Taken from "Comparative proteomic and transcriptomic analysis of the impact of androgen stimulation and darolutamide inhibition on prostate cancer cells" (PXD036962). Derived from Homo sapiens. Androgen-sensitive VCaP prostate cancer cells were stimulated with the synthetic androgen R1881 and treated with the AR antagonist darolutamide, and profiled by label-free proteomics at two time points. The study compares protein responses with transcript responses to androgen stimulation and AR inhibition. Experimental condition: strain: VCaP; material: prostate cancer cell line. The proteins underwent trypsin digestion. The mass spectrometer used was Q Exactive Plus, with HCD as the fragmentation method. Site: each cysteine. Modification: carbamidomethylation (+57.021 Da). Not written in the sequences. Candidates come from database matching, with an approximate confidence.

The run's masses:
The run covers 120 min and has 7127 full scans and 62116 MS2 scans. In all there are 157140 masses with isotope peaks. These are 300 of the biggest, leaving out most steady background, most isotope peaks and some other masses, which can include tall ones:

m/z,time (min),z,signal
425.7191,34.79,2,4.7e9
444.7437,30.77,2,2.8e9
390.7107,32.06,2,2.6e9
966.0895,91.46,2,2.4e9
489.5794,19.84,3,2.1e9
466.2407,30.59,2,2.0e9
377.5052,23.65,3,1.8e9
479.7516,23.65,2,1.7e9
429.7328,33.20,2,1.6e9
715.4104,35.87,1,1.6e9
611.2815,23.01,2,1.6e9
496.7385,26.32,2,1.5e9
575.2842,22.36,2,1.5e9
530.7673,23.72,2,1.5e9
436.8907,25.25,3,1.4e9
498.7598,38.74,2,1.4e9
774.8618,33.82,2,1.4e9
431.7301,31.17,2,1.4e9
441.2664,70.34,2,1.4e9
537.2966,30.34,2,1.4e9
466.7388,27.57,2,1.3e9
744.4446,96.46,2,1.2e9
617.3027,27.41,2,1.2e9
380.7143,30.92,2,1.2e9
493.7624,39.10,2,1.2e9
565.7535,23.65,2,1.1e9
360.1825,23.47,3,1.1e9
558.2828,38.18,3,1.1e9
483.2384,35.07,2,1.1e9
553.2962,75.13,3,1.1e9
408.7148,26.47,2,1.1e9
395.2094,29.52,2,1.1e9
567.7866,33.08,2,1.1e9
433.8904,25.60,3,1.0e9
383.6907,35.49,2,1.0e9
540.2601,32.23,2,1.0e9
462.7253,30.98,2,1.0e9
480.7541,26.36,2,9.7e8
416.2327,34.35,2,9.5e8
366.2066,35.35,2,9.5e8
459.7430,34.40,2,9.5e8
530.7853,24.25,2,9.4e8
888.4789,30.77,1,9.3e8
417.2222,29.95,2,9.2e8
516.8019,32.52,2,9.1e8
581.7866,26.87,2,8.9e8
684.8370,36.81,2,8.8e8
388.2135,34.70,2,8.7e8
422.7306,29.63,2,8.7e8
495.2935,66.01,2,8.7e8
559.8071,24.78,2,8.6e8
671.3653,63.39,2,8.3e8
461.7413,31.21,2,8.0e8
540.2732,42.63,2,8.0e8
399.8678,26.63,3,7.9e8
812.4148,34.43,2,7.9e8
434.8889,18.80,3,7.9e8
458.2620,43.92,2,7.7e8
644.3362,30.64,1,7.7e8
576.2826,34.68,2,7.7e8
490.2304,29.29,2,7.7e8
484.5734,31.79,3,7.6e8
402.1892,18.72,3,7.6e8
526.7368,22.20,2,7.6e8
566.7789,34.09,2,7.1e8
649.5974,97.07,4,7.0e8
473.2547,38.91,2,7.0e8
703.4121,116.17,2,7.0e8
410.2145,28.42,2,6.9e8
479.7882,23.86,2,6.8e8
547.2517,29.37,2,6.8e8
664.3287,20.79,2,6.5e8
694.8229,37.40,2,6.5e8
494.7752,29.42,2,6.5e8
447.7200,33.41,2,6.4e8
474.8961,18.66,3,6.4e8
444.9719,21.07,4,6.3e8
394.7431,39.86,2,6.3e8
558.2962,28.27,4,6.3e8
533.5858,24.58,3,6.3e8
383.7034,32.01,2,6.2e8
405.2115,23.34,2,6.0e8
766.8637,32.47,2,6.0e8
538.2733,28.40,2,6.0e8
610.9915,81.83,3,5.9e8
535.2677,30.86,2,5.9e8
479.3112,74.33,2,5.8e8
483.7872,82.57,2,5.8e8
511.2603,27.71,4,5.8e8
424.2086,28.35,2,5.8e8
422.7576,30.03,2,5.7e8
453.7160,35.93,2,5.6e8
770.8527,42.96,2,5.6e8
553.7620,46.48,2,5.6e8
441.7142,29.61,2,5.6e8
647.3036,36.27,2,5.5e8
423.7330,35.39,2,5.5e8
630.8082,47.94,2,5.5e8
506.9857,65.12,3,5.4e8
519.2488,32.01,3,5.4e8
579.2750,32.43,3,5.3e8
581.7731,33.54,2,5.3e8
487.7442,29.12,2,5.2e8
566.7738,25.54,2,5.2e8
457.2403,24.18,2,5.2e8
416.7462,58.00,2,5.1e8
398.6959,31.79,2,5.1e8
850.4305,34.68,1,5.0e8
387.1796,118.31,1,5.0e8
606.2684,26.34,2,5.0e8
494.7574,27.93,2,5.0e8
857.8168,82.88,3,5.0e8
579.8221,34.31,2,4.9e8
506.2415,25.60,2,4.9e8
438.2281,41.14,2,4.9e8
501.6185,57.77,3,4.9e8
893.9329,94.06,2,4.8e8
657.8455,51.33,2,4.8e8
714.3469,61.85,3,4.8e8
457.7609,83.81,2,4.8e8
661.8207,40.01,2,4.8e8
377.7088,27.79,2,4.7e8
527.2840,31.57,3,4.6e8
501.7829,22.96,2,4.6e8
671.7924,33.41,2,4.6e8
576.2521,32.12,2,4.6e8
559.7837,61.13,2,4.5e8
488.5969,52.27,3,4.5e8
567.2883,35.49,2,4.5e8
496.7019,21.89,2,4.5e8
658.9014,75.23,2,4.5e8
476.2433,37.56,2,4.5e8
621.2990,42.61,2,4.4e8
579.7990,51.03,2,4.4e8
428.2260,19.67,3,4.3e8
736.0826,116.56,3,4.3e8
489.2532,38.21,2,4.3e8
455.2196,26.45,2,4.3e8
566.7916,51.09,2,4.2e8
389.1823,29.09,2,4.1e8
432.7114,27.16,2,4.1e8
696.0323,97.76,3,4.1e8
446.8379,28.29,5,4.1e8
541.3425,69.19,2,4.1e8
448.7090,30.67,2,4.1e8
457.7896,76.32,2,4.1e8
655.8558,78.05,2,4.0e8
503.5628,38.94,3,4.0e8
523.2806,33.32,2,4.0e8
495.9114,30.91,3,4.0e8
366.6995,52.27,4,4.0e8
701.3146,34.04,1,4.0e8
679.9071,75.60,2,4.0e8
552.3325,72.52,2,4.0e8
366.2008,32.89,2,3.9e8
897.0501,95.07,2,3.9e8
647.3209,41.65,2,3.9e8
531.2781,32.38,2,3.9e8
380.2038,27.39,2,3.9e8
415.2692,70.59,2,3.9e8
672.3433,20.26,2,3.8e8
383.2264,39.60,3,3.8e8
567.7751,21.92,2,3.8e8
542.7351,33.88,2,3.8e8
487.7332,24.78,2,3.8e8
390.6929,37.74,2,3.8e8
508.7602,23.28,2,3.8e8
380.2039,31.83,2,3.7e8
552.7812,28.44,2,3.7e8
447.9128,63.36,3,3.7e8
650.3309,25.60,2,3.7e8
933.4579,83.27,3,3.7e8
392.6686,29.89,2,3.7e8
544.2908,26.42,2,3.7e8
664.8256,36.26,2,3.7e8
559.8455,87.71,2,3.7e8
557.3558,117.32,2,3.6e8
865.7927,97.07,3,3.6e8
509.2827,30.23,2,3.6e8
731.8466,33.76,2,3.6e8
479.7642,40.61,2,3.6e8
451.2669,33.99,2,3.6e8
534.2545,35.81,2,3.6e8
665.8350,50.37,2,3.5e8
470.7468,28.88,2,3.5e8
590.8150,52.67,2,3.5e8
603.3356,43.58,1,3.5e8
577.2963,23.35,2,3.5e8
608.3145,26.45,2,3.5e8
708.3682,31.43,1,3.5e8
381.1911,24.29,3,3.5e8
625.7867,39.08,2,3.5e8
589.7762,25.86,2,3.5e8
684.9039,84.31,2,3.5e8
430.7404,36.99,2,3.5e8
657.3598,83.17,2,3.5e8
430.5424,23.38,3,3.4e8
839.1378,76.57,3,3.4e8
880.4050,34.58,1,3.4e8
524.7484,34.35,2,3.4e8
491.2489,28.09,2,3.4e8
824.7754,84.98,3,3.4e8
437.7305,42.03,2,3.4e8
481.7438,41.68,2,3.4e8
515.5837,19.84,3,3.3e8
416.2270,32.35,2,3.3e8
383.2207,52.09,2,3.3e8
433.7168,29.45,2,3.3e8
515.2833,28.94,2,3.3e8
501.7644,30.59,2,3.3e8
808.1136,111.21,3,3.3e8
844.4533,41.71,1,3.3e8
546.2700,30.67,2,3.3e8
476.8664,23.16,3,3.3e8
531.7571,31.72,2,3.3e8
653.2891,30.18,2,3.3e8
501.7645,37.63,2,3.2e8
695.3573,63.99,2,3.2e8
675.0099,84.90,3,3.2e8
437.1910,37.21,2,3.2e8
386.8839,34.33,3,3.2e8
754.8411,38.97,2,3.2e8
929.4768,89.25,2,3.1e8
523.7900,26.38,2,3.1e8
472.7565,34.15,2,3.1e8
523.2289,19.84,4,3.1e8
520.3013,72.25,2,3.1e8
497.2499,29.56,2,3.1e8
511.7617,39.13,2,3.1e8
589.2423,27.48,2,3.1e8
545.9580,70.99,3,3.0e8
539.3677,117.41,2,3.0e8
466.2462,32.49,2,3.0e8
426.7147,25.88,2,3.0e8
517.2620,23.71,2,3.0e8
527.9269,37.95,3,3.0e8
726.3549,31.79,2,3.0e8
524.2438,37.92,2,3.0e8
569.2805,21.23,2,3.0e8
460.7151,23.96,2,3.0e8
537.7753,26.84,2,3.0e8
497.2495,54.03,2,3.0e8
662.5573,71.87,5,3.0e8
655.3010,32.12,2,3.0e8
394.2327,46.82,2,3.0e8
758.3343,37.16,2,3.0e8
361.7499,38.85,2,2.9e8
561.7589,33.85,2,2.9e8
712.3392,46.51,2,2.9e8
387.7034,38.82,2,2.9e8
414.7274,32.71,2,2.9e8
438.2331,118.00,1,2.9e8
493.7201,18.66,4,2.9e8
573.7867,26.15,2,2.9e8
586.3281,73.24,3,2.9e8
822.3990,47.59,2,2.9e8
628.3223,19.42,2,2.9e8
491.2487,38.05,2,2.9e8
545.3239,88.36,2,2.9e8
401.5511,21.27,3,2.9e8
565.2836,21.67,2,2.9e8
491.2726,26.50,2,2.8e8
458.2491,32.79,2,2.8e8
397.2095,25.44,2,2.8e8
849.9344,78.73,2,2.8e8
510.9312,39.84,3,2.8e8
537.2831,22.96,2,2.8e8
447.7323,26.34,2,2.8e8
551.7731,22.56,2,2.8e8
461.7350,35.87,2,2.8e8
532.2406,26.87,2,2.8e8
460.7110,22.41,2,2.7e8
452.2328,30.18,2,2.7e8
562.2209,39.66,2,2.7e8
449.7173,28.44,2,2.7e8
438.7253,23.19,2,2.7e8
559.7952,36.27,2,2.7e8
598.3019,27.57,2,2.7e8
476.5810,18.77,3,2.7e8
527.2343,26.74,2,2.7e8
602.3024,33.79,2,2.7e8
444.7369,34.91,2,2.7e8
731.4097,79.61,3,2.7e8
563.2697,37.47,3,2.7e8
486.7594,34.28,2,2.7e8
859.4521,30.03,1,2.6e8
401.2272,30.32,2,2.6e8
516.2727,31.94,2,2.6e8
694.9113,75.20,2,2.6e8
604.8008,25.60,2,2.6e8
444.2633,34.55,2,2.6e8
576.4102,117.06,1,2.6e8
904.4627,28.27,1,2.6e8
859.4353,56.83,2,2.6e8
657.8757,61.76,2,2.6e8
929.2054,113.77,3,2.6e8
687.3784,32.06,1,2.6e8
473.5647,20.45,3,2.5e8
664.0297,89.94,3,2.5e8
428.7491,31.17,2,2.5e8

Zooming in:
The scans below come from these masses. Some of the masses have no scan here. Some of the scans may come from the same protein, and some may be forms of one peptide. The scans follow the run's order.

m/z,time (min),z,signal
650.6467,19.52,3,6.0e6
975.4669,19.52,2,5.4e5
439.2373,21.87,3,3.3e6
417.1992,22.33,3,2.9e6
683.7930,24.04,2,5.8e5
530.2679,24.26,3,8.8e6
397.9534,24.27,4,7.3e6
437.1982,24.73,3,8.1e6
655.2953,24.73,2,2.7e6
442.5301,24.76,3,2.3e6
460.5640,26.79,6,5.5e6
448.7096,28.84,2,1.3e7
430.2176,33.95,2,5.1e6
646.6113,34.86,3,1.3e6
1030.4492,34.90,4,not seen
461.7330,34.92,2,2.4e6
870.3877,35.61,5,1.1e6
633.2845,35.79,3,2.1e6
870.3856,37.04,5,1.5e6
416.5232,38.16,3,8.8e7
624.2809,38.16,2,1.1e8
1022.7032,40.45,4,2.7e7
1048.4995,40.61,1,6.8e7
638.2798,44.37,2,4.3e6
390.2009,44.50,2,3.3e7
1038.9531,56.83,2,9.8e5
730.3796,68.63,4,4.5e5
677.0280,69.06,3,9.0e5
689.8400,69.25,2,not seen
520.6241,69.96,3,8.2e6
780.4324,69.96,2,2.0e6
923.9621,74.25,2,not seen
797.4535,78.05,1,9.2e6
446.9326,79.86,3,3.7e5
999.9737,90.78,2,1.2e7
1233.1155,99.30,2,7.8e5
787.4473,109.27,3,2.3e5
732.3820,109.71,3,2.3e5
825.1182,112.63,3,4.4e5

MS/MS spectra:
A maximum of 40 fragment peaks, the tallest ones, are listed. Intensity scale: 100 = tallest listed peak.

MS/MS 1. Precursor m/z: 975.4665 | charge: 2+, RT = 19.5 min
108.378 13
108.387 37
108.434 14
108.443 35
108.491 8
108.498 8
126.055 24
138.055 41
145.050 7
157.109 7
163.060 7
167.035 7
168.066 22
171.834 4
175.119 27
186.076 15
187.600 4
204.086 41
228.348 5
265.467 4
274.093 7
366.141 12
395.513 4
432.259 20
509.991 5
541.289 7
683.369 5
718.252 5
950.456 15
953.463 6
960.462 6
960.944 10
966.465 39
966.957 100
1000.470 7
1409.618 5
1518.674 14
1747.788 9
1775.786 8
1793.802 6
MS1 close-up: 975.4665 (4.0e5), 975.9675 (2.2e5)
Peptide call: RQQQAATSESSQSEASVR - highly likely
Labelled peaks:
157.109 → y(1)-H2O
175.119 → y(1)
432.259 → y(4)
541.289 → b(4)
683.369 → b(6)
950.456 → y(9)
966.465 → precursor-H2O²⁺
966.957 → precursor-NH3²⁺
1000.470 → b(9)
1518.674 → b(14)
1775.786 → b(17)
1793.802 → y(17)

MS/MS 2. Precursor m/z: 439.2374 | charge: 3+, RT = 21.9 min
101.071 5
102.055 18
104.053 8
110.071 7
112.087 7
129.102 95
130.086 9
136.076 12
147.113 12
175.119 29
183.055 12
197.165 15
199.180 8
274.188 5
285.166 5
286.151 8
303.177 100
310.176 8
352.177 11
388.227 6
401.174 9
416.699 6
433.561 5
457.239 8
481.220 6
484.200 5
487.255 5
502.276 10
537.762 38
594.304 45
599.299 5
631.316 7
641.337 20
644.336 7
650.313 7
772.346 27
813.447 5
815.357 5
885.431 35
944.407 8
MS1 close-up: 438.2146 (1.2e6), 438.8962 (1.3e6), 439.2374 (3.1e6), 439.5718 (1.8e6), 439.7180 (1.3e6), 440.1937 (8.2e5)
Peptide call: KLLEEERDQR - almost certain
Labelled peaks:
101.071 → Imm-Q
102.055 → Imm-E
112.087 → Imm-R-NH3
175.119 → y(1)
285.166 → y(2)-H2O
286.151 → y(2)-NH3
303.177 → y(2)
352.177 → y(5)²⁺
401.174 → y(3)-NH3
416.699 → y(6)²⁺
433.561 → precursor-NH3³⁺
481.220 → y(7)²⁺
537.762 → y(8)²⁺
594.304 → y(9)²⁺
815.357 → y(6)-NH3
944.407 → y(7)-NH3

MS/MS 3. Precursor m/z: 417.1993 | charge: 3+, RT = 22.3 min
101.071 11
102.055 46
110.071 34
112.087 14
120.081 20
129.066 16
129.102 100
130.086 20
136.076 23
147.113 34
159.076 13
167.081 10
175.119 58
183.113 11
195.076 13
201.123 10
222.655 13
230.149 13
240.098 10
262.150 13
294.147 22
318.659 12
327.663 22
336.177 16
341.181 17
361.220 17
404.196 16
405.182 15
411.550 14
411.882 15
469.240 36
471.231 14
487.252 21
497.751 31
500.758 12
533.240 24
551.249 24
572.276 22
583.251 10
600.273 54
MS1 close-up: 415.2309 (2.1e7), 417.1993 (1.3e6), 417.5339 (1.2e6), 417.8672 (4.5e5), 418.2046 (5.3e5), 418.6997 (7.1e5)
Peptide call: GQREEVEQM(+15.99)K - almost certain
Labelled peaks:
101.071 → Imm-Q
102.055 → Imm-E
112.087 → Imm-R-NH3
129.102 → y(1)-H2O
130.086 → y(1)-NH3
147.113 → y(1)
230.149 → y(2)-CH4SO
294.147 → y(2)
404.196 → y(3)-H2O
405.182 → y(3)-NH3
471.231 → b(4)
487.252 → y(4)-CH4SO
533.240 → y(4)-H2O
551.249 → y(4)
572.276 → a(5)
583.251 → b(5)-NH3
600.273 → b(5)

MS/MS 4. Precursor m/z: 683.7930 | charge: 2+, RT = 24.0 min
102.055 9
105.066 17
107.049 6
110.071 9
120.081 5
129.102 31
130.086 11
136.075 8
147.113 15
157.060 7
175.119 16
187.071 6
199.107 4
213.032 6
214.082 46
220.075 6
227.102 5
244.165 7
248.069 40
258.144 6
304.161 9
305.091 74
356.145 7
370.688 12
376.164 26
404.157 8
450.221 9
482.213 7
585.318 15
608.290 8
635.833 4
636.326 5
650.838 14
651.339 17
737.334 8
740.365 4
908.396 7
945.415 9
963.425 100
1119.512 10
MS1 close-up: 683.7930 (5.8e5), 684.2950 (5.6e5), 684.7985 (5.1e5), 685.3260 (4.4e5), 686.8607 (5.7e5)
Peptide call: SCGVPEESASSEK - almost certain
Labelled peaks:
102.055 → Imm-E
129.102 → y(1)-H2O
130.086 → y(1)-NH3
147.113 → y(1)
199.107 → internal-PE-CO
220.075 → a(2)
227.102 → internal-PE
248.069 → b(2)
258.144 → y(2)-H2O
305.091 → b(3)
356.145 → internal-PEE
376.164 → a(4)
404.157 → b(4)
450.221 → y(4)
482.213 → y(9)²⁺
608.290 → y(6)
737.334 → y(7)
945.415 → y(9)-H2O
963.425 → y(9)
1119.512 → y(11)

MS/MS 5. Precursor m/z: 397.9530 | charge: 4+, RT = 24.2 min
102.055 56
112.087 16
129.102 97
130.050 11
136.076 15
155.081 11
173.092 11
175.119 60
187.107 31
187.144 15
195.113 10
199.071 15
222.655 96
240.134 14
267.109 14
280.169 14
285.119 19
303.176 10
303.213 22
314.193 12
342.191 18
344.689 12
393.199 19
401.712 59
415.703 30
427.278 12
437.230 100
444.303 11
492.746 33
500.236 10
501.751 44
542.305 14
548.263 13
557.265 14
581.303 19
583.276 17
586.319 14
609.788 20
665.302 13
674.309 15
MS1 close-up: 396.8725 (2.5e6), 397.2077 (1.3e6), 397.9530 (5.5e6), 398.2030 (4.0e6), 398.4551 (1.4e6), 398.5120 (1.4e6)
Peptide call: LKESEEANEDLRR - almost certain
Labelled peaks:
102.055 → Imm-E
112.087 → Imm-R-NH3
175.119 → y(1)
222.655 → y(3)²⁺
280.169 → y(4)²⁺
314.193 → y(2)-NH3
344.689 → y(5)²⁺
393.199 → y(6)-NH3²⁺
401.712 → y(6)²⁺
427.278 → y(3)-NH3
437.230 → y(7)²⁺
444.303 → y(3)
492.746 → y(8)-H2O²⁺
501.751 → y(8)²⁺
542.305 → y(4)-NH3
557.265 → y(9)-H2O²⁺
609.788 → y(10)²⁺
665.302 → y(11)-H2O²⁺
674.309 → y(11)²⁺

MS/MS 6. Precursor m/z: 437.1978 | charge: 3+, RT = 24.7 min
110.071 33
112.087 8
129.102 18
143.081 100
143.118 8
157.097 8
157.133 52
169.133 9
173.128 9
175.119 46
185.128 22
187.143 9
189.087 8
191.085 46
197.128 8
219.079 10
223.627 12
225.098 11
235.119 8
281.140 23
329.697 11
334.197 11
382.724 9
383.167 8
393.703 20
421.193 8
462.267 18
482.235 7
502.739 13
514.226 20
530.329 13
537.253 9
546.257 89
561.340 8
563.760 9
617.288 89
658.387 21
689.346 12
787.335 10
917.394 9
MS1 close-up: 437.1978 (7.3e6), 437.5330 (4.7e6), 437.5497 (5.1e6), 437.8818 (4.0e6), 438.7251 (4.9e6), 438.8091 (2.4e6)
Peptide call: SMSSLQDDRDR - almost certain
Labelled peaks:
112.087 → Imm-R-NH3
175.119 → y(1)
191.085 → a(2)
219.079 → b(2)
223.627 → y(3)²⁺
281.140 → y(4)²⁺
502.739 → y(8)²⁺
537.253 → y(9)-H2O²⁺
546.257 → y(9)²⁺
787.335 → y(6)-NH3

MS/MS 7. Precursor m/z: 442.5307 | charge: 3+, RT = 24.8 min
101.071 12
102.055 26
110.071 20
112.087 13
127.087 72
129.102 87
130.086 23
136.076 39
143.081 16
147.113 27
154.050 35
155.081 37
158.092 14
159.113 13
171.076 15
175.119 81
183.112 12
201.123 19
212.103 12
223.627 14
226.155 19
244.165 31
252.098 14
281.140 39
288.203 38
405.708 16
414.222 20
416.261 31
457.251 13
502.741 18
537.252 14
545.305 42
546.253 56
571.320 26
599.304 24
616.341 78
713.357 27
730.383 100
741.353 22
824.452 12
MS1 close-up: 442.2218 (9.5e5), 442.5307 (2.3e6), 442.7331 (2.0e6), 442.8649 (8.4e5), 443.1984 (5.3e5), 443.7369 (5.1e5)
Compared with scan 6, the neutral mass is about 16.00 Da heavier. The peaks in common include that scan's y(1), y(3)²⁺, y(4)²⁺, y(8)²⁺ and y(9)²⁺.
Peptide call: SM(+15.99)SSLQDDRDR - almost certain
Labelled peaks:
101.071 → Imm-Q
112.087 → Imm-R-NH3
158.092 → y(1)-NH3
171.076 → b(2)-CH4SO
175.119 → y(1)
223.627 → y(3)²⁺
281.140 → y(4)²⁺
502.741 → y(8)²⁺
537.252 → y(9)-H2O²⁺
546.253 → y(9)²⁺
Probably mixed in: GPNAEQLR, charge 2, m/z 442.73; its peaks: b(2) 155.081, y(2) 288.203, y(3) 416.261, y(4) 545.305, y(5) 616.341, y(6) 730.383

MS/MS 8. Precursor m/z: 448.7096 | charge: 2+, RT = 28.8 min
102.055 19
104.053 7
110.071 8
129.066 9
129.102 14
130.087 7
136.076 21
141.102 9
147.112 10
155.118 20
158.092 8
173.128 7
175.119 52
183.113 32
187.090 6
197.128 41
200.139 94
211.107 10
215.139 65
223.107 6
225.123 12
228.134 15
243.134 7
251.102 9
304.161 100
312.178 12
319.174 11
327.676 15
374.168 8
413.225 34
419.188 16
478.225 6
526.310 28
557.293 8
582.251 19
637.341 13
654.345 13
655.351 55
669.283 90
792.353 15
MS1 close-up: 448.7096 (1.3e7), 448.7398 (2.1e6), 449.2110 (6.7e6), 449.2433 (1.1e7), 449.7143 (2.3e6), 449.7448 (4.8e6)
Peptide call: NLSYDER - almost certain
Labelled peaks:
102.055 → Imm-E
136.076 → Imm-Y
158.092 → y(1)-NH3
175.119 → y(1)
200.139 → a(2)
211.107 → b(2)-NH3
223.107 → internal-SY-CO
228.134 → b(2)
251.102 → internal-SY
304.161 → y(2)
419.188 → y(3)
478.225 → b(4)
582.251 → y(4)
669.283 → y(5)

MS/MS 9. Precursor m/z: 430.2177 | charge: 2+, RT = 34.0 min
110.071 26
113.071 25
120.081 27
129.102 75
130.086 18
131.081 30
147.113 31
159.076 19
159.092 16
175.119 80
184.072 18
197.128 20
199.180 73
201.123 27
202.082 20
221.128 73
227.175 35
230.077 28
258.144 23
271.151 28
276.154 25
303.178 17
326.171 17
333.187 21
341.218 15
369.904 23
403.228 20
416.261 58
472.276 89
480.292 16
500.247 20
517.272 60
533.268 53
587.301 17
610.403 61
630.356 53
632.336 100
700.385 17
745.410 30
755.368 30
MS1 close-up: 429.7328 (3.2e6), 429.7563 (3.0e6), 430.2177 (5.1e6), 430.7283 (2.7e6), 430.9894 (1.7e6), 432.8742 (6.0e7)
Peptide call: NDLNLDR - highly likely
Labelled peaks:
175.119 → y(1)
202.082 → a(2)
230.077 → b(2)
403.228 → y(3)
500.247 → y(4)-NH3
517.272 → y(4)
630.356 → y(5)

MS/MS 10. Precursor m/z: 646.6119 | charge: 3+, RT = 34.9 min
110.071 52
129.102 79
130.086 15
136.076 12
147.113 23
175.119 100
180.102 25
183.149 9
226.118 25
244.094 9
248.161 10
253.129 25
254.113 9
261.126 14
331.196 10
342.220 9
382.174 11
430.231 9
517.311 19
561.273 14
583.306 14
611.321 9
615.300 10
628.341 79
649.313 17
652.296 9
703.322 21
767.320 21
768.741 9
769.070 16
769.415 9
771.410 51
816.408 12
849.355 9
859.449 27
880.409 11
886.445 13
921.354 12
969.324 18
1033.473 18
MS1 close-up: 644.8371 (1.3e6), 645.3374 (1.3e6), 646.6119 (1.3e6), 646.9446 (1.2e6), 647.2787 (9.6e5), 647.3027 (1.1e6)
Peptide call: (+27.99)-NKEDQYDHLDAADM(+15.99)TK - about even
Labelled peaks:
110.071 → Imm-H
129.102 → y(1)-H2O
130.086 → y(1)-NH3
136.076 → b(2)²⁺
147.113 → y(1)
248.161 → y(2)
253.129 → b(2)-H2O
254.113 → b(2)-NH3
331.196 → y(3)-CH4SO
382.174 → b(3)-H2O
652.296 → y(6)
703.322 → y(7)-CH4SO
767.320 → y(7)
816.408 → y(8)-CH4SO
880.409 → y(8)
921.354 → b(7)

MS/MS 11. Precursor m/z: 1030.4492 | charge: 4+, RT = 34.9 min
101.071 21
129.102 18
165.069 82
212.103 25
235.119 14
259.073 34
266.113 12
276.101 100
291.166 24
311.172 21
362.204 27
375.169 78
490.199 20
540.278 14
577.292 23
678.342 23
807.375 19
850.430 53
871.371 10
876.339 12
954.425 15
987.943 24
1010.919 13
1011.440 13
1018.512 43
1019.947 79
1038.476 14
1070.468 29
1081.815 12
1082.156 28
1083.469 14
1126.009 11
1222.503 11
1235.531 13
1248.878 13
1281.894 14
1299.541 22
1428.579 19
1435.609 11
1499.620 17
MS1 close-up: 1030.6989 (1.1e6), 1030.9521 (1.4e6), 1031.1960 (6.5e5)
Peptide call: M(+15.99)QVDQEEPHVEEQQQQTPAENKAESEEM(+15.99)ETSQAGSK - highly likely
Labelled peaks:
101.071 → Imm-Q
129.102 → y(1)-H2O
212.103 → b(2)-CH4SO
235.119 → internal-PH
259.073 → b(2)-NH3
276.101 → b(2)
291.166 → y(3)
311.172 → b(3)-CH4SO
362.204 → y(4)
375.169 → b(3)
490.199 → b(4)
540.278 → internal-PAENK
577.292 → y(6)
678.342 → y(7)
807.375 → y(8)
871.371 → y(16)²⁺
876.339 → b(7)
954.425 → y(9)
987.943 → y(19)-CH4SO²⁺
1011.440 → y(19)-NH3²⁺
1019.947 → y(19)²⁺
1038.476 → y(20)-CH4SO²⁺
1070.468 → y(20)²⁺
1081.815 → y(29)³⁺
1082.156 → y(29)³⁺ isotope
1083.469 → y(10)
1235.531 → y(12)-CH4SO
1248.878 → y(33)³⁺
1281.894 → y(34)³⁺
1299.541 → y(12)
1428.579 → y(13)
1435.609 → y(14)-CH4SO
1499.620 → y(14)

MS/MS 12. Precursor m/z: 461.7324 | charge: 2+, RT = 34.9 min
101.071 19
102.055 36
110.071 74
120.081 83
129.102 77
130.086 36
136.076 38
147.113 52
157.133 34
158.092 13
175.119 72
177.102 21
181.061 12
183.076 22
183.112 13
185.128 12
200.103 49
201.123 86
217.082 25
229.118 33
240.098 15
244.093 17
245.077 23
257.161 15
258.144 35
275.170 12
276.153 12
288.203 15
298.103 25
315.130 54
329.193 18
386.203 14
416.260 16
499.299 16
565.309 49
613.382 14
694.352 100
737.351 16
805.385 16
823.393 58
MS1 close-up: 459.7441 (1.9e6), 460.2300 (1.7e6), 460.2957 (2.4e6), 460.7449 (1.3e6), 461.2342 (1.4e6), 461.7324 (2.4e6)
Peptide call: VEEYNLR - highly likely
Labelled peaks:
102.055 → Imm-E
136.076 → Imm-Y
158.092 → y(1)-NH3
175.119 → y(1)
201.123 → a(2)
229.118 → b(2)
288.203 → y(2)
565.309 → y(4)
694.352 → y(5)
805.385 → y(6)-H2O
823.393 → y(6)

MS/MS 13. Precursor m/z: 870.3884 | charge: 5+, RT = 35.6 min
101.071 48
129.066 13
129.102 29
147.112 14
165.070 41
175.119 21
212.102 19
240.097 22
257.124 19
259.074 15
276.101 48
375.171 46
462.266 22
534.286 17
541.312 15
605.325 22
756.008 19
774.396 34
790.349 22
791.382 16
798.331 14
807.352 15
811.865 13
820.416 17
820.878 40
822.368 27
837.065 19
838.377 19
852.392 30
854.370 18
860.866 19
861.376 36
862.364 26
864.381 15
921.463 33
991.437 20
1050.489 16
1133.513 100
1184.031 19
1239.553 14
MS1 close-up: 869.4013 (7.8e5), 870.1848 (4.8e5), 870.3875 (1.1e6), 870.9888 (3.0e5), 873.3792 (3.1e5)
Peptide call: M(+15.99)QVDQEEPHVEEQQQQTPAENKAESEEMETSQAGSKDK selected as M+2 - highly likely
Labelled peaks:
101.071 → Imm-Q
129.066 → internal-AG
129.102 → y(1)-H2O
147.112 → y(1)
212.102 → b(2)-CH4SO
257.124 → internal-QQ
259.074 → b(2)-NH3
276.101 → b(2)
375.171 → b(3)
534.286 → y(5)
605.325 → y(6)
756.008 → y(21)³⁺
798.331 → b(13)²⁺
820.416 → y(8)
862.364 → b(14)²⁺
921.463 → y(9)
1133.513 → y(21)²⁺
1184.031 → y(22)²⁺
1239.553 → y(23)-NH3²⁺

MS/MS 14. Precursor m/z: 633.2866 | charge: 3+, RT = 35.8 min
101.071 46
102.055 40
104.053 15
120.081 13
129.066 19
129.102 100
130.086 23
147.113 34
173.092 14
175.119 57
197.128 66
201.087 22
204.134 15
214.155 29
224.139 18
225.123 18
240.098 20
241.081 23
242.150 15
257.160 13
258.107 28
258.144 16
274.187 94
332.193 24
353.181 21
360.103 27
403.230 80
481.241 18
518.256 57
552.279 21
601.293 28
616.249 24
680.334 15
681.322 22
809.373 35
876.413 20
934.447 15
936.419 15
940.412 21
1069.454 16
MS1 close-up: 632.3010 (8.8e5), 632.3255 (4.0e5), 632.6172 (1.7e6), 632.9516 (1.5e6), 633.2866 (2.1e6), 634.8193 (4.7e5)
Peptide call: QLQEAEQEMEEM(+15.99)KEK selected as M+2 - highly likely
Labelled peaks:
101.071 → a(1)
102.055 → Imm-E
104.053 → Imm-M
129.102 → y(1)-H2O
130.086 → y(1)-NH3
147.113 → y(1)
214.155 → a(2)
224.139 → b(2)-H2O
225.123 → b(2)-NH3
242.150 → b(2)
258.144 → y(2)-H2O
353.181 → b(3)-NH3
481.241 → b(4)-H2O
552.279 → b(5)-H2O
680.334 → y(5)
681.322 → b(6)-H2O
809.373 → y(6)
876.413 → y(7)-CH4SO
940.412 → y(7)
1069.454 → y(8)

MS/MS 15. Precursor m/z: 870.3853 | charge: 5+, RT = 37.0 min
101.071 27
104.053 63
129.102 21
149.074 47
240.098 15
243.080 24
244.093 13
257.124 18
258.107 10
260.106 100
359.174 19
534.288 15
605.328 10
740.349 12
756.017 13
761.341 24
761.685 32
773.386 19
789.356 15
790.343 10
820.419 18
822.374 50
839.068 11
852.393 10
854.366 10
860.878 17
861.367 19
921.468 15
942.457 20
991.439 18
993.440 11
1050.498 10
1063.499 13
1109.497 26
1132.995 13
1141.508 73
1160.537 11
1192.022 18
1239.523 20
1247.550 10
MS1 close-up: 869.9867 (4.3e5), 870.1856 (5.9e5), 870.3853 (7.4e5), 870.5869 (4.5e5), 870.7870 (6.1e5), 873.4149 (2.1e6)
Peptide call: MQVDQEEPHVEEQQQQTPAENKAESEEM(+15.99)ETSQAGSKDK selected as M+2 - more likely than not; else MQVDQEEPHVEEQQQ(+0.98)QTPAENKAESEEM(+15.99)ETSQAGSKDK selected as M+1 - less likely; else MQVDQEEPHVEEQQQQ(+0.98)TPAENKAESEEM(+15.99)ETSQAGSKDK selected as M+1 - less likely
Deamidation and a 13C precursor both add about 1 Da.
Labelled peaks (first sequence):
101.071 → Imm-Q
104.053 → Imm-M
129.102 → y(1)-H2O
240.098 → internal-QE-H2O
243.080 → b(2)-NH3
244.093 → internal-DQ
257.124 → internal-QQ
258.107 → internal-QE
260.106 → b(2)
359.174 → b(3)
534.288 → y(5)
605.328 → y(6)
761.341 → y(21)³⁺
790.343 → b(13)²⁺
820.419 → y(8)
854.366 → b(14)²⁺
921.468 → y(9)
1050.498 → y(10)
1132.995 → y(21)-NH3²⁺
1141.508 → y(21)²⁺
1192.022 → y(22)²⁺
1247.550 → y(23)-NH3²⁺

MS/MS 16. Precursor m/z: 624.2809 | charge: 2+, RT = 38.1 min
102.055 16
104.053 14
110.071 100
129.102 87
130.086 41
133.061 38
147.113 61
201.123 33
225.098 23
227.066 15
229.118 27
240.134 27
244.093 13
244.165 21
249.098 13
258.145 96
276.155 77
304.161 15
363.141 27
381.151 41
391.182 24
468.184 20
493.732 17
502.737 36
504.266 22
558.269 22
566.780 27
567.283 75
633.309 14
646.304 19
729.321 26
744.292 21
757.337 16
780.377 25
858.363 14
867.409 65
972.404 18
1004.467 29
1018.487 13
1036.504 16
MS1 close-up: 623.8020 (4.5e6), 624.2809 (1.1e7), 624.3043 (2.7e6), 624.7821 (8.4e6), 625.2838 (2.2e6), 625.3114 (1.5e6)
Peptide call: DQHSFELDEK - almost certain
Labelled peaks:
102.055 → Imm-E
110.071 → Imm-H
129.102 → y(1)-H2O
130.086 → y(1)-NH3
147.113 → y(1)
201.123 → internal-LD-CO
225.098 → internal-HS
227.066 → b(2)-NH3
229.118 → internal-LD
244.093 → b(2)
258.145 → y(2)-H2O
276.155 → y(2)
363.141 → b(3)-H2O
381.151 → b(3)
391.182 → y(3)
468.184 → b(4)
493.732 → y(8)-H2O²⁺
502.737 → y(8)²⁺
504.266 → y(4)
633.309 → y(5)
744.292 → b(6)
780.377 → y(6)
867.409 → y(7)
972.404 → b(8)
1004.467 → y(8)

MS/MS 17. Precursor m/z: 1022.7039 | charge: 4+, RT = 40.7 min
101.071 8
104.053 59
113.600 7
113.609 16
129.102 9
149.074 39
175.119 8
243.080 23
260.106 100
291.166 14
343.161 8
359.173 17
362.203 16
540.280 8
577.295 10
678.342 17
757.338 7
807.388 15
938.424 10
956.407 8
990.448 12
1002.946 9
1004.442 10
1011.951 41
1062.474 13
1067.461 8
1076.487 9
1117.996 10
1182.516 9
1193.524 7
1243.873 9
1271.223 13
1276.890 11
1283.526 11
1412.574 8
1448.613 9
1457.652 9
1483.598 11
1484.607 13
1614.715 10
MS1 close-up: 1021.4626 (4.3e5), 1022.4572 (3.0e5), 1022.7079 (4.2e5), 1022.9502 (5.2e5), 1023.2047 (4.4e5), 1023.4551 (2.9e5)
Peptide call: MQVDQEEPHVEEQQQQTPAENKAESEEMETSQAGSK selected as M+1 - more likely than not
Labelled peaks:
101.071 → Imm-Q
104.053 → Imm-M
129.102 → y(1)-H2O
243.080 → b(2)-NH3
260.106 → b(2)
291.166 → y(3)
343.161 → internal-QVD
359.173 → b(3)
362.203 → y(4)
540.280 → internal-PAENK
577.295 → y(6)
678.342 → y(7)
807.388 → y(8)
938.424 → y(9)
1002.946 → y(19)-H2O²⁺
1011.951 → y(19)²⁺
1062.474 → y(20)²⁺
1067.461 → y(10)
1076.487 → y(29)³⁺
1117.996 → y(21)-NH3²⁺
1193.524 → b(10)
1283.526 → y(12)
1412.574 → y(13)

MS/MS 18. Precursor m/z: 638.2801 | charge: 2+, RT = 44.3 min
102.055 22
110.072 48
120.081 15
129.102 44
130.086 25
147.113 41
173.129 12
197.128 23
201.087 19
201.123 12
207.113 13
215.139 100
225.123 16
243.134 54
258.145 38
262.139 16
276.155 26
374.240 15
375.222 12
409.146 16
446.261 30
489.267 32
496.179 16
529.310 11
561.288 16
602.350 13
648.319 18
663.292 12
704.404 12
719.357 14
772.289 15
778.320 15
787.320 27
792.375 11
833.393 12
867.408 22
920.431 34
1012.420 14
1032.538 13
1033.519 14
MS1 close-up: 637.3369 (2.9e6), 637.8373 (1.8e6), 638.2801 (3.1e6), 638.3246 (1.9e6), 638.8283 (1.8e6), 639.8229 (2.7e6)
Relative to scan 16, the neutral mass is about 28.00 Da heavier. Shared peaks include that scan's y(1), y(2) and y(7). Shifted by that mass: that scan's b(3) to 409.146, b(4) to 496.179, b(6) to 772.289.
Peptide call: (+27.99)-DQHSFELDEK - more likely than not
Labelled peaks:
102.055 → Imm-E
110.072 → Imm-H
120.081 → Imm-F
129.102 → y(1)-H2O
130.086 → y(1)-NH3
147.113 → y(1)
258.145 → y(2)-H2O
276.155 → y(2)
409.146 → b(3)
496.179 → b(4)
772.289 → b(6)
867.408 → y(7)

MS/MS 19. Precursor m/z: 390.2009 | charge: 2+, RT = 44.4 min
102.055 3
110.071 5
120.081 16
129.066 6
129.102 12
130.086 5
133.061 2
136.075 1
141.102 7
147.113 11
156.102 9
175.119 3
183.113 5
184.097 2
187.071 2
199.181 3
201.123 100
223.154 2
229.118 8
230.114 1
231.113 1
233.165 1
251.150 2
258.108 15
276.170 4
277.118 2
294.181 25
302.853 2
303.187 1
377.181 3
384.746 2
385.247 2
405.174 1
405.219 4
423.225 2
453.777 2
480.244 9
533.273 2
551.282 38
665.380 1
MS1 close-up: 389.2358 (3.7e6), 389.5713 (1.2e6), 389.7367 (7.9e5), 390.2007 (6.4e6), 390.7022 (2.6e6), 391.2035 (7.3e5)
Peptide call: DIAGEFK - almost certain
Labelled peaks:
102.055 → Imm-E
120.081 → Imm-F
129.066 → internal-AG
129.102 → y(1)-H2O
130.086 → y(1)-NH3
147.113 → y(1)
187.071 → internal-GE
201.123 → a(2)
229.118 → b(2)
258.108 → internal-AGE
276.170 → y(2)-H2O
277.118 → internal-EF
294.181 → y(2)
405.174 → internal-AGEF
423.225 → y(3)
480.244 → y(4)
533.273 → y(5)-H2O
551.282 → y(5)

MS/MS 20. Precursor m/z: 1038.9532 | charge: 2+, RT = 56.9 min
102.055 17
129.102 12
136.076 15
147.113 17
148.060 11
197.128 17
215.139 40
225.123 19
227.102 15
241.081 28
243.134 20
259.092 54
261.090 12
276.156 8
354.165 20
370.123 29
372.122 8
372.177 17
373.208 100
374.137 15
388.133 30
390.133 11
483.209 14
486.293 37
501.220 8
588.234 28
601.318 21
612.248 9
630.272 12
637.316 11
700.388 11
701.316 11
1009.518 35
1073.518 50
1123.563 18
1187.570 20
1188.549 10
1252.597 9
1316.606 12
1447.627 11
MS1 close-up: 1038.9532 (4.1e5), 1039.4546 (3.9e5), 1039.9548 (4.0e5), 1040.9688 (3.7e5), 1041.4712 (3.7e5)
Peptide call: EIEEEMENPEM(+15.99)VDLPEK - almost certain
Labelled peaks:
102.055 → a(1)
129.102 → y(1)-H2O
147.113 → y(1)
215.139 → a(2)
225.123 → b(2)-H2O
227.102 → internal-PE
241.081 → internal-EE-H2O
243.134 → b(2)
259.092 → internal-EE
261.090 → internal-EM
276.156 → y(2)
354.165 → b(3)-H2O
370.123 → internal-EEE-H2O
372.122 → internal-EEM-H2O
372.177 → b(3)
373.208 → y(3)
374.137 → internal-PEM(+15.99)
388.133 → internal-EEE
390.133 → internal-EEM
483.209 → b(4)-H2O
486.293 → y(4)
501.220 → b(4)
588.234 → internal-PEM(+15.99)VD
601.318 → y(5)
612.248 → b(5)-H2O
700.388 → y(6)
701.316 → internal-PEM(+15.99)VDL
1009.518 → y(9)-CH4SO
1073.518 → y(9)
1123.563 → y(10)-CH4SO
1187.570 → y(10)
1316.606 → y(11)

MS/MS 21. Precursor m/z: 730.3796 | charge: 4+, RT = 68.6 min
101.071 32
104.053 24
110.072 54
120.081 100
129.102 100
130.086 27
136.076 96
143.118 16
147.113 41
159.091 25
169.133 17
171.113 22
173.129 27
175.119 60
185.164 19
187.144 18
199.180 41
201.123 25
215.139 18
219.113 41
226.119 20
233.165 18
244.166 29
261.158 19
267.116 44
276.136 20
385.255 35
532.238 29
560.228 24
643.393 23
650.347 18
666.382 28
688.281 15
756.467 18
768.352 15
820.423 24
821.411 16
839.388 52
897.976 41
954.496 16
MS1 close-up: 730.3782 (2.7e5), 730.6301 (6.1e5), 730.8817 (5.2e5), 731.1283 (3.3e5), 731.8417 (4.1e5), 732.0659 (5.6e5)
Peptide call: M(+15.99)KEQYLMAISDKDQQLSHLQNLIR - about even; else MKEQYLM(+15.99)AISDKDQQLSHLQNLIR - less likely
The site of the modification is ambiguous.
Labelled peaks (first sequence):
101.071 → Imm-Q
104.053 → Imm-M
110.072 → Imm-H
136.076 → Imm-Y
175.119 → y(1)
276.136 → b(2)
643.393 → y(5)
666.382 → y(11)-H2O²⁺
756.467 → y(6)
897.976 → y(15)²⁺

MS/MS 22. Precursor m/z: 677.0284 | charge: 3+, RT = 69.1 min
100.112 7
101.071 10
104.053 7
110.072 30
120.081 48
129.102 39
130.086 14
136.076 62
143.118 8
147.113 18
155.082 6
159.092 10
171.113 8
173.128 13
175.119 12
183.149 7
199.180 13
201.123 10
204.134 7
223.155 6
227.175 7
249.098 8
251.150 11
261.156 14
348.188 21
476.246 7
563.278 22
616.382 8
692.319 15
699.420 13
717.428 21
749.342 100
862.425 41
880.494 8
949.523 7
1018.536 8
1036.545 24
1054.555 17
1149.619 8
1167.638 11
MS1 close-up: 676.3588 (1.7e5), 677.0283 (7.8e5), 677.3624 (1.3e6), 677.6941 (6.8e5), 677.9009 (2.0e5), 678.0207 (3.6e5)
Peptide call: KGVIFATYSSLIGESQSGGK - almost certain
Labelled peaks:
101.071 → Imm-Q
120.081 → Imm-F
129.102 → y(1)-H2O
130.086 → y(1)-NH3
136.076 → Imm-Y
143.118 → internal-IG-CO
147.113 → y(1)
171.113 → internal-IG
173.128 → internal-SL-CO
199.180 → internal-LI-CO
201.123 → internal-SL
204.134 → y(2)
227.175 → internal-LI
261.156 → y(3)
348.188 → y(4)
476.246 → y(5)
563.278 → y(6)
616.382 → b(6)
692.319 → y(7)
699.420 → b(7)-H2O
717.428 → b(7)
749.342 → y(8)
862.425 → y(9)
880.494 → b(8)
1036.545 → b(10)-H2O
1054.555 → b(10)
1149.619 → b(11)-H2O
1167.638 → b(11)

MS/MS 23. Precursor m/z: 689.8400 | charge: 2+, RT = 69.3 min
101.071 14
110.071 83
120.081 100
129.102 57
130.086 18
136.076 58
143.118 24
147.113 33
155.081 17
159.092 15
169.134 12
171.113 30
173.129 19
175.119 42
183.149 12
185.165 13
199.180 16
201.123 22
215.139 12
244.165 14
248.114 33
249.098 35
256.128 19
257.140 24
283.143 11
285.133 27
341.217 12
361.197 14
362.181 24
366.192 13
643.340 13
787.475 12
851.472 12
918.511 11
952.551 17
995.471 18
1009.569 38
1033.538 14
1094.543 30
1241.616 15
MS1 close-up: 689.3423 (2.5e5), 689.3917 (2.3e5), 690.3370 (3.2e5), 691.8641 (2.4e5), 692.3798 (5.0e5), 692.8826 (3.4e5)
Peptide call: HFVGWVWYER - highly likely
Labelled peaks:
110.071 → Imm-H
120.081 → Imm-F
136.076 → Imm-Y
159.092 → Imm-W
175.119 → y(1)
257.140 → a(2)
285.133 → b(2)
366.192 → b(3)-H2O
995.471 → y(7)
1094.543 → y(8)
1241.616 → y(9)

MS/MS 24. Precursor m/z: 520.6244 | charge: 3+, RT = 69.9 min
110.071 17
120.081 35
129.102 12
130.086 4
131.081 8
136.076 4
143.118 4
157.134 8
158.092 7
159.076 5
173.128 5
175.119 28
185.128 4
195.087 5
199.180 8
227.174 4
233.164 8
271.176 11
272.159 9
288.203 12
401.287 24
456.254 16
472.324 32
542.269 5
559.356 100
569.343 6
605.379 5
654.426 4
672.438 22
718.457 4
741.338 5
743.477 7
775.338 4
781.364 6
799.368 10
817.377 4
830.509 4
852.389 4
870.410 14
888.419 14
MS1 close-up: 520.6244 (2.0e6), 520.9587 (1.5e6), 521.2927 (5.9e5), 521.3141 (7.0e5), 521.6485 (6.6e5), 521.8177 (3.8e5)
Peptide call: LFGHSSTSALSAILR - almost certain
Labelled peaks:
110.071 → Imm-H
120.081 → Imm-F
131.081 → internal-SA-CO
157.134 → internal-AL-CO
158.092 → y(1)-NH3
159.076 → internal-SA
175.119 → y(1)
185.128 → internal-AL
195.087 → internal-GH
199.180 → internal-IL-CO
227.174 → internal-IL
233.164 → a(2)
271.176 → y(2)-NH3
272.159 → internal-SAL
288.203 → y(2)
401.287 → y(3)
472.324 → y(4)
542.269 → b(5)
559.356 → y(5)
654.426 → y(6)-H2O
672.438 → y(6)
743.477 → y(7)
799.368 → b(8)-H2O
817.377 → b(8)
830.509 → y(8)
870.410 → b(9)-H2O
888.419 → b(9)

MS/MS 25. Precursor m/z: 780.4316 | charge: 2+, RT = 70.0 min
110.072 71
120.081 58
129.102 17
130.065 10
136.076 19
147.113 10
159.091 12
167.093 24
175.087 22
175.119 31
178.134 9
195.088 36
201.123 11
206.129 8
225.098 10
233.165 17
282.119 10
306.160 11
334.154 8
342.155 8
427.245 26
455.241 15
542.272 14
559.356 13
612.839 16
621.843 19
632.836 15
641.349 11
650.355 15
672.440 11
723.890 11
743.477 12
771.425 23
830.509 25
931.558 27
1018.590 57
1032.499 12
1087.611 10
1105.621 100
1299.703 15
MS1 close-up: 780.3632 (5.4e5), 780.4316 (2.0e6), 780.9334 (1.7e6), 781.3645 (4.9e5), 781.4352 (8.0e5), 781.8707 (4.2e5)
Same neutral mass as scan 24, at another charge and at about the same time. Shared peaks include that scan's b(5), y(1), y(5), y(6), y(7) and y(8).
Peptide call: LFGHSSTSALSAILR - almost certain
Labelled peaks:
110.072 → Imm-H
120.081 → Imm-F
167.093 → internal-GH-CO
175.119 → y(1)
195.088 → internal-GH
201.123 → internal-LS
225.098 → internal-HS
233.165 → a(2)
282.119 → internal-GHS
342.155 → internal-FGH
427.245 → a(4)
455.241 → b(4)
542.272 → b(5)
559.356 → y(5)
612.839 → y(12)-H2O²⁺
621.843 → y(12)²⁺
641.349 → y(13)-H2O²⁺
650.355 → y(13)²⁺
672.440 → y(6)
723.890 → y(14)²⁺
743.477 → y(7)
771.425 → precursor-H2O²⁺
830.509 → y(8)
931.558 → y(9)
1018.590 → y(10)
1087.611 → y(11)-H2O
1105.621 → y(11)
1299.703 → y(13)

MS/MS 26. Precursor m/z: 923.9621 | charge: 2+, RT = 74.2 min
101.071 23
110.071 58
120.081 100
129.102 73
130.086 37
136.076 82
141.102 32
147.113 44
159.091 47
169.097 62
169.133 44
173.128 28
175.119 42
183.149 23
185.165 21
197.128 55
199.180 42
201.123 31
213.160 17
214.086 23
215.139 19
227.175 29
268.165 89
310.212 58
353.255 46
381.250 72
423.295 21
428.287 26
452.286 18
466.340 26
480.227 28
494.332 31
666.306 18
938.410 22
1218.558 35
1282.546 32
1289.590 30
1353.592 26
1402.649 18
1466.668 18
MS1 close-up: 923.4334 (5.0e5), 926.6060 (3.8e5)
Peptide call: APVLLAGTADGNTWM(+15.99)WK - almost certain
Labelled peaks:
129.102 → y(1)-H2O
130.086 → y(1)-NH3
141.102 → a(2)
147.113 → y(1)
159.091 → Imm-W
169.097 → b(2)
268.165 → b(3)
310.212 → internal-PVL
353.255 → a(4)
381.250 → b(4)
423.295 → internal-PVLL
466.340 → a(5)
480.227 → y(3)
494.332 → b(5)
666.306 → y(4)
938.410 → y(7)
1218.558 → y(11)-CH4SO
1282.546 → y(11)
1289.590 → y(12)-CH4SO
1353.592 → y(12)
1466.668 → y(13)

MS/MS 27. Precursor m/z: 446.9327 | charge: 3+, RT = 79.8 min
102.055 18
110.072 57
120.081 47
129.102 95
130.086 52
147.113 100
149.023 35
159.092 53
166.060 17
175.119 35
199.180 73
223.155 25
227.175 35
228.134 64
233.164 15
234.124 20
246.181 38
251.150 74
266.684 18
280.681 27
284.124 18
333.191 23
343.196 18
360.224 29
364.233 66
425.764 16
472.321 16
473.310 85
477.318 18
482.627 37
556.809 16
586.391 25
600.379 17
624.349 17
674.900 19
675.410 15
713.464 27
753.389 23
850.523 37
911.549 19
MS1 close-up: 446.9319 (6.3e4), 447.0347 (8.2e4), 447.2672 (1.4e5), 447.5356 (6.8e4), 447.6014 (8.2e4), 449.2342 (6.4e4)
Peptide call: LLHLM(+15.99)EILNVK - almost certain
Labelled peaks:
102.055 → Imm-E
110.072 → Imm-H
129.102 → y(1)-H2O
130.086 → y(1)-NH3
147.113 → y(1)
199.180 → a(2)
223.155 → internal-LH-CO
227.175 → b(2)
228.134 → internal-LN
246.181 → y(2)
251.150 → internal-LH
343.196 → y(3)-NH3
360.224 → y(3)
364.233 → b(3)
473.310 → y(4)
477.318 → b(4)
556.809 → y(9)²⁺
586.391 → y(5)
624.349 → b(5)
753.389 → b(6)
911.549 → y(8)-CH4SO

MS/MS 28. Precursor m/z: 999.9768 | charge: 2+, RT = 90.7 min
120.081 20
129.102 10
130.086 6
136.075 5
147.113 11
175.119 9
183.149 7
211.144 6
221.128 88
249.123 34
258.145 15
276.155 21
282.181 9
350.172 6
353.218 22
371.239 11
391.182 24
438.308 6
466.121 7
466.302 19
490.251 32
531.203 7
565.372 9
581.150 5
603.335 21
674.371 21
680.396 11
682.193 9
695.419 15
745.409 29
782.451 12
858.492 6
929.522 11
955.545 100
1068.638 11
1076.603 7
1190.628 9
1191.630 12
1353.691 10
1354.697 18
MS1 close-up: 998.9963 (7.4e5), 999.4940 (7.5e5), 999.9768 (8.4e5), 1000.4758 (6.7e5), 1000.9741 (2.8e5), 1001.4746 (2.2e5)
Peptide call: not identified
Part of the spectrum fits: ATENDIYNFFSPLNPVR, charge 2, m/z 998.99; its peaks: y(1) 175.119, y(3) 371.239, b(5) 531.203, y(6) 695.419, y(7) 782.451, y(8) 929.522, y(10) 1190.628, y(11) 1353.691

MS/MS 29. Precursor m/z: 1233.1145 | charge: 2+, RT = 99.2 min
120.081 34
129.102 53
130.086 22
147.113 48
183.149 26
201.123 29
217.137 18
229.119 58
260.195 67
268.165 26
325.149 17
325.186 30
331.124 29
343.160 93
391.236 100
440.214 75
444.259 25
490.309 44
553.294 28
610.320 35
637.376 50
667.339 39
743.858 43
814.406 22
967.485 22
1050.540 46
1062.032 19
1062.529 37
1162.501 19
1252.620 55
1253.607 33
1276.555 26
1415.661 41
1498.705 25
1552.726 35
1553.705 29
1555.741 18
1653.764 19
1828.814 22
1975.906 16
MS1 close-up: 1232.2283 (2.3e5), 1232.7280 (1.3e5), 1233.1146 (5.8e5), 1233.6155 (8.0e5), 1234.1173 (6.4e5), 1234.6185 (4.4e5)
Peptide call: (+27.99)-SINPLGGFVHYGEVTNDFVMLK - highly likely
Labelled peaks:
120.081 → Imm-F
129.102 → y(1)-H2O
130.086 → y(1)-NH3
147.113 → y(1)
201.123 → a(2)
229.119 → b(2)
260.195 → y(2)
268.165 → internal-PLG
325.149 → b(3)-H2O
325.186 → internal-INP
331.124 → internal-TND
343.160 → b(3)
391.236 → y(3)
440.214 → b(4)
490.309 → y(4)
553.294 → b(5)
610.320 → b(6)
637.376 → y(5)
667.339 → b(7)
814.406 → b(8)
967.485 → y(8)
1050.540 → b(10)
1062.032 → y(19)²⁺
1062.529 → y(19)²⁺ isotope
1252.620 → y(11)
1253.607 → b(12)-NH3
1415.661 → y(12)
1498.705 → b(14)
1552.726 → y(13)
1828.814 → b(17)
1975.906 → b(18)

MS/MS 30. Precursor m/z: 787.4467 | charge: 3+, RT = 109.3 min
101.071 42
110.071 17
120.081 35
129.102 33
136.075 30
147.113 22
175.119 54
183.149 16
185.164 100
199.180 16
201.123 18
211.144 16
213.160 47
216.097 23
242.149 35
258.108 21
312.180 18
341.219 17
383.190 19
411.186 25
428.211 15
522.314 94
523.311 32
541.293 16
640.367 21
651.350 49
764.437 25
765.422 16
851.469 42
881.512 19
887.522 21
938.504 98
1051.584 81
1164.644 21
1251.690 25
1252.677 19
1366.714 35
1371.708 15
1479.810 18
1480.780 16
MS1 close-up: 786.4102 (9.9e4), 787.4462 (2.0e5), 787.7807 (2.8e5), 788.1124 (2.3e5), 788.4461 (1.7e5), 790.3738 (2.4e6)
Peptide call: VLQEGLLQLDSILSSLEPLHR - almost certain
Labelled peaks:
101.071 → Imm-Q
110.071 → Imm-H
175.119 → y(1)
183.149 → internal-PL-CO
185.164 → a(2)
201.123 → internal-SI
211.144 → internal-PL
213.160 → b(2)
242.149 → internal-LQ
258.108 → internal-QE
312.180 → y(2)
341.219 → b(3)
428.211 → internal-LQEG
522.314 → y(4)
640.367 → b(6)
651.350 → y(5)
764.437 → y(6)
851.469 → y(7)
881.512 → b(8)
938.504 → y(8)
1051.584 → y(9)
1251.690 → y(11)
1366.714 → y(12)
1479.810 → y(13)

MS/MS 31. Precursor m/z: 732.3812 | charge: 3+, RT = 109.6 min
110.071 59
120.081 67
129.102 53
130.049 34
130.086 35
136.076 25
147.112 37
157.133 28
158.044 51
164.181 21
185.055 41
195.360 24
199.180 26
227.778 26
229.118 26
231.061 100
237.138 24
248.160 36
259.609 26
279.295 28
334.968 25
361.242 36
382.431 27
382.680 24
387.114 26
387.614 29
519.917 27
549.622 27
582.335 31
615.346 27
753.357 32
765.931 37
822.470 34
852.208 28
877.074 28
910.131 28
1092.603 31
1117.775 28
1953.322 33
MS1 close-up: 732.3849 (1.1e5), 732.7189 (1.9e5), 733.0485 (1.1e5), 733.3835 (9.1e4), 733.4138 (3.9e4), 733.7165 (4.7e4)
Peptide call: none found

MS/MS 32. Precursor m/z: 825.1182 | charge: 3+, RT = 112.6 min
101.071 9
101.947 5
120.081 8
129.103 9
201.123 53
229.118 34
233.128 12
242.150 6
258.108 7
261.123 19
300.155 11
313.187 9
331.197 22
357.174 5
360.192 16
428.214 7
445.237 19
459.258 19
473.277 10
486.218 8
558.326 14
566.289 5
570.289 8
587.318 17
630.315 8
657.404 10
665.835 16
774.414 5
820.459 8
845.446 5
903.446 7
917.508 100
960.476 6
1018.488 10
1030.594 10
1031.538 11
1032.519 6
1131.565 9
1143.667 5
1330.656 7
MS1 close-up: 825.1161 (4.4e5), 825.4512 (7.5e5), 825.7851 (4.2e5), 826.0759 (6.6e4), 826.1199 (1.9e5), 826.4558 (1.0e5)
Peptide call: DIAGEFKEQLQALIPYVLNPSK - almost certain
Labelled peaks:
101.071 → Imm-Q
120.081 → Imm-F
129.103 → y(1)-H2O
201.123 → a(2)
229.118 → b(2)
233.128 → internal-PY-CO
242.150 → internal-QL
258.108 → internal-EQ
261.123 → internal-PY
300.155 → b(3)
313.187 → y(3)-H2O
331.197 → y(3)
357.174 → b(4)
360.192 → internal-PYV
428.214 → y(4)-NH3
445.237 → y(4)
459.258 → y(8)²⁺
473.277 → internal-IPYV
486.218 → b(5)
558.326 → y(5)
566.289 → b(10)²⁺
587.318 → internal-PYVLN
630.315 → b(11)²⁺
665.835 → b(12)²⁺
820.459 → y(7)
917.508 → y(8)
1018.488 → b(9)
1030.594 → y(9)
1131.565 → b(10)
1143.667 → y(10)
1330.656 → b(12)

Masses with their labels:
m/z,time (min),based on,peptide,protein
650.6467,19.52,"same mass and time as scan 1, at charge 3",RQQQAATSESSQSEASVR,HUWE1
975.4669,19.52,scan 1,RQQQAATSESSQSEASVR,HUWE1
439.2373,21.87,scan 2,KLLEEERDQR,GOLGB1
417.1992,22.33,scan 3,GQREEVEQM(+15.99)K,HSPBP1
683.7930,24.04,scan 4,SCGVPEESASSEK,DCAF6
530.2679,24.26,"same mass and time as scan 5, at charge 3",LKESEEANEDLRR,GOLGB1
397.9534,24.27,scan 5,LKESEEANEDLRR,GOLGB1
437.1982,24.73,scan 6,SMSSLQDDRDR,GOLGB1
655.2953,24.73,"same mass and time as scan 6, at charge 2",SMSSLQDDRDR,GOLGB1
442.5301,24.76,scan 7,SM(+15.99)SSLQDDRDR,GOLGB1
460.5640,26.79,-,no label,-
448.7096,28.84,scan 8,NLSYDER,USP28
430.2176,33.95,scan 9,NDLNLDR,DCAF6
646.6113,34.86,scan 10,(+27.99)-NKEDQYDHLDAADM(+15.99)TK (only a guess),"HSPA4, if the peptide is right"
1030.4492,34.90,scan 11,M(+15.99)QVDQEEPHVEEQQQQTPAENKAESEEM(+15.99)ETSQAGSK,HSPA4
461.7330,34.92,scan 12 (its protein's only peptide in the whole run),VEEYNLR,MARVELD2 (rests on one peptide)
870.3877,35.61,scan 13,M(+15.99)QVDQEEPHVEEQQQQTPAENKAESEEMETSQAGSKDK selected as M+2,HSPA4
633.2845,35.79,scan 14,QLQEAEQEMEEM(+15.99)KEK selected as M+2,GOLGB1
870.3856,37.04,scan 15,MQVDQEEPHVEEQQQQTPAENKAESEEM(+15.99)ETSQAGSKDK selected as M+2 (uncertain),HSPA4
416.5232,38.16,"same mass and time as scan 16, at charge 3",DQHSFELDEK,ATL3
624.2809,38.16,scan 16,DQHSFELDEK,ATL3
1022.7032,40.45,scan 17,MQVDQEEPHVEEQQQQTPAENKAESEEMETSQAGSK selected as M+1 (uncertain),"HSPA4, if the peptide is right"
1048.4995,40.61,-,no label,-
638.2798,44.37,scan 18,(+27.99)-DQHSFELDEK (uncertain),"ATL3, if the peptide is right"
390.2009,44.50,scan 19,DIAGEFK,ATL3
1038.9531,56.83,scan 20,EIEEEMENPEM(+15.99)VDLPEK,MTA1
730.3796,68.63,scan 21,M(+15.99)KEQYLMAISDKDQQLSHLQNLIR (only a guess),"GOLGB1, if the peptide is right"
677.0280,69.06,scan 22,KGVIFATYSSLIGESQSGGK,SBNO1
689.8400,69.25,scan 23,HFVGWVWYER,GUSB
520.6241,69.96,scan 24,LFGHSSTSALSAILR,HUWE1
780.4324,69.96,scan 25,LFGHSSTSALSAILR,HUWE1
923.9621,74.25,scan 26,APVLLAGTADGNTWM(+15.99)WK,AAMP
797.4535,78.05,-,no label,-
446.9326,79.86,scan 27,LLHLM(+15.99)EILNVK,IMPACT
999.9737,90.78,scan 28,no label,-
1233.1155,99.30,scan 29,(+27.99)-SINPLGGFVHYGEVTNDFVMLK,RPL3
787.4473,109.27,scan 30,VLQEGLLQLDSILSSLEPLHR,HUWE1
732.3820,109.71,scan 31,no label,-
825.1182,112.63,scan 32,DIAGEFKEQLQALIPYVLNPSK,ATL3

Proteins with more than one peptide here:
- Scans 1, 24, 25 and 30: 3 peptides of E3 ubiquitin-protein ligase HUWE1 (HUWE1, Q7Z6Z7). These scans cover residues 840-860, 3112-3126 and 3787-3804 of its 4374 residues.
- Scans 2, 5, 6, 7 and 14: 4 peptides of Golgin subfamily B member 1 (GOLGB1, Q14789). These scans cover residues 1663-1677, 2193-2203, 2576-2588 and 3155-3164 of its 3259 residues. Scan 21 may belong here too.
- Scans 4 and 9: 2 peptides of DDB1- and CUL4-associated factor 6 (DCAF6, Q58WW2). These scans cover residues 585-604 of its 860 residues.
- Scans 11, 13 and 15: 2 peptides of Heat shock 70 kDa protein 4 (HSPA4, P34932). These scans cover residues 522-559 of its 840 residues. Scans 10 and 17 may belong here too.
- Scans 16, 19 and 32: 3 peptides of Atlastin-3 (ATL3, Q6DD88). These scans cover residues 35-44 and 284-305 of its 541 residues. Scan 18 may belong here too.